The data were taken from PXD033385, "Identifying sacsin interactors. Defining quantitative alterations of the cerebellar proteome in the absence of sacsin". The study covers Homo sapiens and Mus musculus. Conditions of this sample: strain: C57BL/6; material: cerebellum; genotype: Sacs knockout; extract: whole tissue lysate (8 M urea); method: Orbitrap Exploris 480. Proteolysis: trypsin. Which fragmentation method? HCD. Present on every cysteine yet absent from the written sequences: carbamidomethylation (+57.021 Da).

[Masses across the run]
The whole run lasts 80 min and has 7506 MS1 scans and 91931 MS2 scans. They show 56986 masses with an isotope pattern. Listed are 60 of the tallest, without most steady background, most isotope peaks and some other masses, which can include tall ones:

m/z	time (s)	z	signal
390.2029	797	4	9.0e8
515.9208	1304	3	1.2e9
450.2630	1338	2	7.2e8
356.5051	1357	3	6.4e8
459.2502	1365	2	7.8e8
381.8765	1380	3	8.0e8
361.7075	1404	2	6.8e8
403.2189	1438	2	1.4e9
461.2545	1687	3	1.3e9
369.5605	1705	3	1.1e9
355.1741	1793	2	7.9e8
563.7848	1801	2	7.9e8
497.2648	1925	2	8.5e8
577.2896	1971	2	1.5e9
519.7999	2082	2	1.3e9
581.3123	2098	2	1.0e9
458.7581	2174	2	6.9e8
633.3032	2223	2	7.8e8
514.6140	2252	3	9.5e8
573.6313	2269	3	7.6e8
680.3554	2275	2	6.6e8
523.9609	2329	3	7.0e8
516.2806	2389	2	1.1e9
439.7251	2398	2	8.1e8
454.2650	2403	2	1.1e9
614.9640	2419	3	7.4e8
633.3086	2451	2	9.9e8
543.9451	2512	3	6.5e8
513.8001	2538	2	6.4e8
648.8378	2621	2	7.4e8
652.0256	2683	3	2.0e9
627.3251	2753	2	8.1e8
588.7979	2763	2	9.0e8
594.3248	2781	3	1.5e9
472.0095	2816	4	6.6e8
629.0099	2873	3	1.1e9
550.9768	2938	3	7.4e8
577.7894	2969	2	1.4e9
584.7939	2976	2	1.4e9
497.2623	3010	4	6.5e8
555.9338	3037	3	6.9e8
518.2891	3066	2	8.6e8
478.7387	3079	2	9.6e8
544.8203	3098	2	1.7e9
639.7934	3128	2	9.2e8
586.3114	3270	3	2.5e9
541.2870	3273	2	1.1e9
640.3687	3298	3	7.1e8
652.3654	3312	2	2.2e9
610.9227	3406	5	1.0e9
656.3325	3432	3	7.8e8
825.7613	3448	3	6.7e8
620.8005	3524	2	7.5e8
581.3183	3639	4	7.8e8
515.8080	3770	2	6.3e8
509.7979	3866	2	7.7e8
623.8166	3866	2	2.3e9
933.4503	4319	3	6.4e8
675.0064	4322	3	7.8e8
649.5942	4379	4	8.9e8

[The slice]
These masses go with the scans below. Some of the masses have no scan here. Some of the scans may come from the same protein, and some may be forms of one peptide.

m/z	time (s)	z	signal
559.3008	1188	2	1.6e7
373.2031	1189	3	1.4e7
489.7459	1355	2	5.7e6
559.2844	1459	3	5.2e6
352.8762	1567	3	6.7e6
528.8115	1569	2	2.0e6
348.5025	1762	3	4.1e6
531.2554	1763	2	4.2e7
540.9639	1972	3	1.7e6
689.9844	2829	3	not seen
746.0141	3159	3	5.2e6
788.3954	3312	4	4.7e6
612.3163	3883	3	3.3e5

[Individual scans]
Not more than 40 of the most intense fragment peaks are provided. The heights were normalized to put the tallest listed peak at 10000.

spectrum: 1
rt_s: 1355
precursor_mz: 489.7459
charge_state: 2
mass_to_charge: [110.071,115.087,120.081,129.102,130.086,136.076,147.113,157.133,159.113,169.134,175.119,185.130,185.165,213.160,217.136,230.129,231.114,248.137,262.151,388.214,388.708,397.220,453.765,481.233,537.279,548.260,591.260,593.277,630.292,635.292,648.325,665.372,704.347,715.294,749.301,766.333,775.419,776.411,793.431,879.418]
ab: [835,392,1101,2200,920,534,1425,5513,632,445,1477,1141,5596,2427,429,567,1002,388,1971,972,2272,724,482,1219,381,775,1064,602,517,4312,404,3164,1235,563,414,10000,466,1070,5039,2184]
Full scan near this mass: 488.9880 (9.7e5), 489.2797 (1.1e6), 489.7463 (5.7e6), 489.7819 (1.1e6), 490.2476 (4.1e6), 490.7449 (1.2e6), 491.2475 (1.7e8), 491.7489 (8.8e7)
Peak assignments: y(1) (175.119), y(4) (548.260), y(5) (635.292), y(6) (766.333), y(7) (879.418), b(2) (213.160), y(6)-NH3 (749.301), a(2) (185.165), p-NH3++ (481.233)
First choice: VLMSNMQR
Confidence: 0.99
Protein: Microtubule cross-linking factor 3 (Mtcl3, Q6NZL0)

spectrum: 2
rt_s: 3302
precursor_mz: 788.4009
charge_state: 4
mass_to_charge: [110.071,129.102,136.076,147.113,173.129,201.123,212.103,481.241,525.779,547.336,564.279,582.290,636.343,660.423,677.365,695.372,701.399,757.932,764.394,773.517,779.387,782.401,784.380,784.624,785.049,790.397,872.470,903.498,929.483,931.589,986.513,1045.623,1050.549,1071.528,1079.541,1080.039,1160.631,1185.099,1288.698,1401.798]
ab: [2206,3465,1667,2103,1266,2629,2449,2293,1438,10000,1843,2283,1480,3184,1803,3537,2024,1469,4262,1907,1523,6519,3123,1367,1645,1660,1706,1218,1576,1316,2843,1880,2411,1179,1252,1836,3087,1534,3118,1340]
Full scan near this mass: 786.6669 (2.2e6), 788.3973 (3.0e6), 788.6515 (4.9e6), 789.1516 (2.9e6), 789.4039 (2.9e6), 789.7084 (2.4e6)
Peak assignments: y(1) (147.113), y(4) (547.336), y(5) (660.423), y(6) (773.517), y(8) (931.589), y(9) (1045.623), y(10) (1160.631), y(11) (1288.698), y(12) (1401.798), y(12)++ (701.399), y(13)++ (757.932), y(15)++ (872.470), y(16)++ (929.483), y(17)++ (986.513), y(19)++ (1079.541), y(21)++ (1185.099), y(21)+++ (790.397), b(5) (481.241), b(6) (582.290), b(7) (695.372), b(8) (782.401), y(1)-H2O (129.102), y(11)-NH3++ (636.343), b(6)-H2O (564.279), b(7)-H2O (677.365), b(8)-H2O (764.394), internal LS-CO (173.129), internal LS (201.123), internal PN (212.103), y(19)++ M+1 (1080.039)
First choice: PGPTQTLSPNGENNNDIIQDNGTIIPFRK
Confidence: 0.99
Protein: Microtubule-associated protein RP/EB family member 2 (Mapre2, Q8R001)

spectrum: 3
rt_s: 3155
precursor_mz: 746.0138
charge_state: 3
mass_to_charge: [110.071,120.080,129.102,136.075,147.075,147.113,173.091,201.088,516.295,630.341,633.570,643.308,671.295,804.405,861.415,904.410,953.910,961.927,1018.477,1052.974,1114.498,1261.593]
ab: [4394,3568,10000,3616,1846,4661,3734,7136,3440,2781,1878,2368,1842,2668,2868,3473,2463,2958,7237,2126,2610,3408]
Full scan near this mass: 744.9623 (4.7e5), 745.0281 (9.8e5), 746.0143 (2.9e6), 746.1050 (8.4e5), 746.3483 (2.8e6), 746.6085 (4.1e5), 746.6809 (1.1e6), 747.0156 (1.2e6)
Peak assignments: y(4) (516.295), y(5) (630.341), y(7) (804.405), y(8) (861.415), y(16)++ (904.410), y(17)++ (961.927), y(18)++ (1018.477), b(2) (201.088), b(10) (1114.498), b(11) (1261.593), a(2) (173.091), imm. F (120.080)
First choice: AELDDLRGEDFNGSSNPLMR
Confidence: 0.90
Protein: Microtubule cross-linking factor 3 (Mtcl3, Q6NZL0)

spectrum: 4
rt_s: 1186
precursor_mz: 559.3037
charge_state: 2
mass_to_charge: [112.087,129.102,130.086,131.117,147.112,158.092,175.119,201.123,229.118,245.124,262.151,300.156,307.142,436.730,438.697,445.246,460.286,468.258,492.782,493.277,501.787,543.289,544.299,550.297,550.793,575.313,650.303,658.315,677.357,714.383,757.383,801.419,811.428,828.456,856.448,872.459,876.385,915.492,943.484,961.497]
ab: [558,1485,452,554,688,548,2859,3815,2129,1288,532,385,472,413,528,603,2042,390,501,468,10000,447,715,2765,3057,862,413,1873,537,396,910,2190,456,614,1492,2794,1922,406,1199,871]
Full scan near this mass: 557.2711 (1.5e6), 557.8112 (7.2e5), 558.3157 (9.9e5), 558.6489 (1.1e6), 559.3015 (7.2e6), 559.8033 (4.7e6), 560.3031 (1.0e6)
Peak assignments: y(1) (175.119), y(2) (262.151), y(4) (460.286), y(5) (575.313), y(8)++ (445.246), y(9)++ (501.787), b(2) (229.118), b(3) (300.156), b(5) (543.289), b(6) (658.315), b(7) (757.383), b(8) (856.448), b(9) (943.484), y(1)-NH3 (158.092), y(2)-NH3 (245.124), y(6)-NH3 (714.383), y(7)-NH3 (801.419), y(8)-NH3 (872.459), y(8)-NH3++ (436.730), y(9)-H2O++ (492.782), y(9)-NH3++ (493.277), a(2) (201.123), a(8) (828.456), a(9) (915.492), p-H2O++ (550.297), p-NH3++ (550.793), imm. R-NH3 (112.087)
First choice: DLASRDVVSR
Confidence: 0.99
Protein: Succinate dehydrogenase [ubiquinone] flavoprotein subunit, mitochondrial (Sdha, Q8K2B3)

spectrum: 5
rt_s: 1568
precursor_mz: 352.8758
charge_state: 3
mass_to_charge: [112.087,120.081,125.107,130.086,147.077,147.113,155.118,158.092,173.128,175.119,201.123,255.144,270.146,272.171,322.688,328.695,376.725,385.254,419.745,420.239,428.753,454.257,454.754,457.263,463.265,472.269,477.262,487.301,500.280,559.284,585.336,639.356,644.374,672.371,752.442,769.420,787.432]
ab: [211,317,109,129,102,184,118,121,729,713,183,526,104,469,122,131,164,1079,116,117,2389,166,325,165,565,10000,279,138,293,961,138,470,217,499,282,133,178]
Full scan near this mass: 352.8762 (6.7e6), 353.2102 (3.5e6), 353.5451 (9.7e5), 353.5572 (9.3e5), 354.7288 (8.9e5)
Peak assignments: y(1) (175.119), y(2) (272.171), y(3) (385.254), y(4) (500.280), y(5)++ (328.695), y(7)++ (428.753), y(8)++ (472.269), b(2) (201.123), b(6) (672.371), y(1)-NH3 (158.092), y(2)-NH3 (255.144), y(5)-NH3 (639.356), y(6)-NH3 (752.442), y(6)-NH3++ (376.725), y(7)-H2O++ (419.745), y(7)-NH3++ (420.239), y(8)-H2O++ (463.265), b(3)-H2O (270.146), a(2) (173.128), a(6) (644.374), imm. R-NH3 (112.087)
First choice: LSSLRDIPR
Confidence: 0.99
Protein: Neurocan core protein (Ncan, P55066)

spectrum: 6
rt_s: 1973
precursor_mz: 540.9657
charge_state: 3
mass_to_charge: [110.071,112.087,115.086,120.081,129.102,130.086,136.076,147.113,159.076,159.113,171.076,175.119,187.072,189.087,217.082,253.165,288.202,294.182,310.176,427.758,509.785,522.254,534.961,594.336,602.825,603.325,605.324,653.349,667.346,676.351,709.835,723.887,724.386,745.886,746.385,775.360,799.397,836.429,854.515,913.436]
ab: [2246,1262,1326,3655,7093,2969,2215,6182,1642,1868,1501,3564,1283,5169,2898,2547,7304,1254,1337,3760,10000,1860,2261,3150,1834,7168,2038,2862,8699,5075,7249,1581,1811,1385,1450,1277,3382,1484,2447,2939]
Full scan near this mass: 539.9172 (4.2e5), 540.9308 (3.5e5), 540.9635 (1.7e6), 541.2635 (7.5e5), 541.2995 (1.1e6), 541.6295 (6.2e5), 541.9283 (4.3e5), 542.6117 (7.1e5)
Peak assignments: y(1) (175.119), y(2) (288.202), y(5) (605.324), y(9)++ (509.785), y(12)++ (676.351), b(5) (603.325), b(11)++ (602.825), b(12)++ (667.346), b(13)++ (723.887), y(13)-NH3++ (745.886), b(2)-NH3 (253.165), p-H2O+++ (534.961), internal AD-CO (159.076), internal TS-H2O (171.076), internal AD (187.072), internal TS (189.087), internal SE (217.082), imm. R-NH3 (112.087), imm. F (120.081), b(13)++ M+1 (724.386), y(13)-NH3++ M+1 (746.385)
First choice: LRFADGSIRTSELR
Confidence: 0.90
Protein: Succinate dehydrogenase [ubiquinone] flavoprotein subunit, mitochondrial (Sdha, Q8K2B3)

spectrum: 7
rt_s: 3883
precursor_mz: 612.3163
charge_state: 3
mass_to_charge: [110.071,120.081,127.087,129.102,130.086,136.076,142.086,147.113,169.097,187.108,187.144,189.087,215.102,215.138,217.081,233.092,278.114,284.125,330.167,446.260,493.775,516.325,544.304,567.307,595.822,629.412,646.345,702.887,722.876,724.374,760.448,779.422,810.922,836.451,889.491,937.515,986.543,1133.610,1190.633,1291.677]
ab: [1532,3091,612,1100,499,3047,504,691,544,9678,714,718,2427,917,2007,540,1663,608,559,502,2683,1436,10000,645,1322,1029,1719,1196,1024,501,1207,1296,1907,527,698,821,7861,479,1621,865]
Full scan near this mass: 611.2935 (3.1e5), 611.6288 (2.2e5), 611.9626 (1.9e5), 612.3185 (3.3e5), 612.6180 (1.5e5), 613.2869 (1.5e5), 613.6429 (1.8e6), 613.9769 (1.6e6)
Peak assignments: y(1) (147.113), y(5) (516.325), y(6) (629.412), y(7) (760.448), y(8) (889.491), y(9) (986.543), y(9)++ (493.775), y(10) (1133.610), y(10)++ (567.307), y(11) (1190.633), y(11)++ (595.822), y(12) (1291.677), y(12)++ (646.345), y(13)++ (702.887), y(15)++ (810.922), b(2) (215.102), y(1)-H2O (129.102), y(1)-NH3 (130.086), b(3)-H2O (284.125), a(2) (187.108), internal LT-CO (187.144), internal SE-CO (189.087), internal LT (215.138), internal SE (217.081), internal SEL (330.167), imm. F (120.081)
First choice: DVSELTGFPEMLGGRVK
Confidence: 0.99
Protein: Bifunctional purine biosynthesis protein ATIC (Atic, Q9CWJ9)

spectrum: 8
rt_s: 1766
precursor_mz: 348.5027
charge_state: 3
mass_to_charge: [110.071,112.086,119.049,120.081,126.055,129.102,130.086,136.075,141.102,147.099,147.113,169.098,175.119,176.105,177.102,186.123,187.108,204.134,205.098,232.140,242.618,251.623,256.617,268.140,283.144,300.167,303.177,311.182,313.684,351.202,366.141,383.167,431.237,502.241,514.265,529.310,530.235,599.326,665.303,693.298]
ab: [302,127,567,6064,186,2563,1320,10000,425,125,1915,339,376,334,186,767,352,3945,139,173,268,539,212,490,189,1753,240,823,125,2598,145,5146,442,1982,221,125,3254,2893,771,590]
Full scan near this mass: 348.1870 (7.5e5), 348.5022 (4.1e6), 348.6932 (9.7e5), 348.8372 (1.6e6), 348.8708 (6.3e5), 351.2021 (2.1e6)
Peak assignments: y(1) (147.113), y(2) (204.134), y(3) (351.202), y(3)++ (176.105), y(4) (514.265), b(2) (268.140), b(3) (383.167), b(4) (530.235), b(5) (693.298), y(1)-H2O (129.102), y(1)-NH3 (130.086), y(2)-H2O (186.123), y(2)-NH3 (187.108), b(3)-NH3 (366.141), b(4)-H2O++ (256.617), a(4) (502.241), a(5) (665.303), internal FG-CO (177.102), internal FG (205.098), imm. R-NH3 (112.086), imm. F (120.081), imm. Y (136.075)
First choice: [-18.0106]-ERDFYFGK
Confidence: 0.60
Lower-ranked matches: something else (0.40)
Protein: Microtubule-associated protein RP/EB family member 2 (Mapre2, Q8R001) (or a close relative), if the peptide is right

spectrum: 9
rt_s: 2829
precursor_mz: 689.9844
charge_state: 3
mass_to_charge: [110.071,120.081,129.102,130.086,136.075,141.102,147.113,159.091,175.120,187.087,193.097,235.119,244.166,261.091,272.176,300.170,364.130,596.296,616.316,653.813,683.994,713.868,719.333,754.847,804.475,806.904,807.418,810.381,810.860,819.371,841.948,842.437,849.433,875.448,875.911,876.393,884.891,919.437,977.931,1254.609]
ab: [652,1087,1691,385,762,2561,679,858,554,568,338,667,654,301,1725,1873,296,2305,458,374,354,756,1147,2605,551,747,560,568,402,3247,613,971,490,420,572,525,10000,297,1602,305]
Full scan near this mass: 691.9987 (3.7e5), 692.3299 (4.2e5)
Peak assignments: y(1) (175.120), y(7) (849.433), y(10)++ (596.296), y(11)++ (653.813), y(12)++ (719.333), y(13)++ (754.847), y(14)++ (819.371), y(15)++ (884.891), y(16)++ (977.931), b(2) (300.170), y(14)-NH3++ (810.860), y(15)-NH3++ (876.393), a(2) (272.176), internal ME (261.091), imm. Y (136.075), imm. W (159.091)
First choice: LWMEAMDGREPVYNSNR
Confidence: 0.99
Protein: Rho GTPase-activating protein 26 (Arhgap26, Q6ZQ82)

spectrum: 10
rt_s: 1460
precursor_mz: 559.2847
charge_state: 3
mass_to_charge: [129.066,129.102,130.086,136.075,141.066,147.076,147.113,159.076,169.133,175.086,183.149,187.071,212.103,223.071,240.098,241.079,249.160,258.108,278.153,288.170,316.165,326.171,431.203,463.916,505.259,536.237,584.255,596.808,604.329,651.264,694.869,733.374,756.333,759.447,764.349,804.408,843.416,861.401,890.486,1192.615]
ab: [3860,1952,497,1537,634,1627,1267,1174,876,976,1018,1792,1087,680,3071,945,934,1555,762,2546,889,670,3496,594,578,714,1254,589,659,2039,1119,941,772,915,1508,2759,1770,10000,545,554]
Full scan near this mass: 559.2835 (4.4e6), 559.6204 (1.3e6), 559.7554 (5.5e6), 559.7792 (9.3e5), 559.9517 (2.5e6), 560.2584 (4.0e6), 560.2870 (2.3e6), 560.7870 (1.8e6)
Peak assignments: y(1) (147.113), y(7) (759.447), y(8) (890.486), y(11) (1192.615), y(11)++ (596.808), y(13)++ (694.869), b(2) (187.071), y(1)-H2O (129.102), y(1)-NH3 (130.086), a(2) (159.076)
First choice: GETPVNSTMSIGQARK
Confidence: 0.90
Protein: Guanine nucleotide-binding protein G(I)/G(S)/G(O) subunit gamma-3 (Gng3, P63216)
Further peaks fit a co-eluting peptide: EQPLDEEMK, 2+, precursor 559.75. Ions: b(2) (258.108), y(2) (278.153), y(4) (536.237), y(5) (651.264), y(6) (764.349), y(7) (861.401)

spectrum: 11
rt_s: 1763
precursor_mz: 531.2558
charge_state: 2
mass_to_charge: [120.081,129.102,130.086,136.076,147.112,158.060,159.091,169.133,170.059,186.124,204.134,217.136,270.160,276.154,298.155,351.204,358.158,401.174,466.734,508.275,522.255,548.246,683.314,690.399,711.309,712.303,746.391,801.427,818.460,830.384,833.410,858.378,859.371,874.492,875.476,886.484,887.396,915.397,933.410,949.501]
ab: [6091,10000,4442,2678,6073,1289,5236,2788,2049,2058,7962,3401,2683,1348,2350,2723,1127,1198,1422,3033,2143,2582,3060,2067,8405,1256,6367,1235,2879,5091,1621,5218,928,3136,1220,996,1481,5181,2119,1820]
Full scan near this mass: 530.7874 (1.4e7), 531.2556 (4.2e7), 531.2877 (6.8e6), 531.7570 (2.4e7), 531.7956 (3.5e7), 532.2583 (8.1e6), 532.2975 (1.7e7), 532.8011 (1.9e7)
Peak assignments: y(1) (147.112), y(2) (204.134), y(3) (351.204), y(7)++ (466.734), b(3) (401.174), b(4) (548.246), b(5) (711.309), b(6) (858.378), b(7) (915.397), y(1)-H2O (129.102), y(1)-NH3 (130.086), y(2)-H2O (186.124), a(5) (683.314), a(6) (830.384), p-H2O++ (522.255), imm. F (120.081), imm. Y (136.076)
First choice: ERDFYFGK
Confidence: 0.99
Protein: Microtubule-associated protein RP/EB family member 2 (Mapre2, Q8R001) (or a close relative)

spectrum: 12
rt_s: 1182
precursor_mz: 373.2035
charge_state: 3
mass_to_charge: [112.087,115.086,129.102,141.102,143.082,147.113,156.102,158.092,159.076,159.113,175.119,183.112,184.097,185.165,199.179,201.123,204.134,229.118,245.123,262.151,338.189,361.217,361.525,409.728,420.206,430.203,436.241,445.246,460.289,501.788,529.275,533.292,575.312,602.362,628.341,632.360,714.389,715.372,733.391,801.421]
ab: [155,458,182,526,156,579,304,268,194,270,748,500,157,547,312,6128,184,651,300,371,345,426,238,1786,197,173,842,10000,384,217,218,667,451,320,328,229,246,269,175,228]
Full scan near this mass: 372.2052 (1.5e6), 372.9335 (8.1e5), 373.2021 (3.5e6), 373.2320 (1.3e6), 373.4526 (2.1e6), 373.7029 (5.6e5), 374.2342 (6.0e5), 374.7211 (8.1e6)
The same neutral mass as scan 4, at another charge and at about the same time. Shared peaks include that scan's b(2), y(1), y(2), y(4), y(5), y(8)++ and y(9)++.
Peak assignments: y(1) (175.119), y(2) (262.151), y(3) (361.217), y(4) (460.289), y(5) (575.312), y(7)++ (409.728), y(8)++ (445.246), y(9)++ (501.788), b(2) (229.118), y(1)-NH3 (158.092), y(2)-NH3 (245.123), y(6)-NH3 (714.389), y(7)-NH3 (801.421), y(8)-H2O++ (436.241), a(2) (201.123), internal AS (159.076), internal ASRD (430.203), imm. R-NH3 (112.087)
First choice: DLASRDVVSR
Confidence: 0.99
Protein: Succinate dehydrogenase [ubiquinone] flavoprotein subunit, mitochondrial (Sdha, Q8K2B3)

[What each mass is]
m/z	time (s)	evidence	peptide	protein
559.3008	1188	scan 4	DLASRDVVSR	Sdha
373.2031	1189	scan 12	DLASRDVVSR	Sdha
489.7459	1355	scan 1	VLMSNMQR	Mtcl3
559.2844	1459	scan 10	GETPVNSTMSIGQARK	Gng3
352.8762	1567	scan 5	LSSLRDIPR	Ncan
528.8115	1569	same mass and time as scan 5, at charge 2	LSSLRDIPR	Ncan
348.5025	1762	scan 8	[-18.0106]-ERDFYFGK (uncertain)	Mapre2 (or a close relative), if the peptide is right
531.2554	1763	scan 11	ERDFYFGK	Mapre2 (or a close relative)
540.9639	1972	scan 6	LRFADGSIRTSELR	Sdha
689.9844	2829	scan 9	LWMEAMDGREPVYNSNR	Arhgap26
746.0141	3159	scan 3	AELDDLRGEDFNGSSNPLMR	Mtcl3
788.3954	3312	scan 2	PGPTQTLSPNGENNNDIIQDNGTIIPFRK	Mapre2
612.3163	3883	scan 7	DVSELTGFPEMLGGRVK	Atic

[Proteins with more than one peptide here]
- Scans 1 and 3: 2 peptides of Microtubule cross-linking factor 3 (Mtcl3, Q6NZL0). These scans cover residues 615-634 and 726-733 of its 945 residues.
- Scans 2 and 11: 2 peptides of Microtubule-associated protein RP/EB family member 2 (Mapre2, Q8R001). These scans cover residues 2-30 and 263-270 of its 326 residues. 1 of the peptides could also come from a close relative. Scan 8 may belong here too.
- Scans 4, 6 and 12: 2 peptides of Succinate dehydrogenase [ubiquinone] flavoprotein subunit, mitochondrial (Sdha, Q8K2B3). These scans cover residues 336-345 and 499-512 of its 664 residues.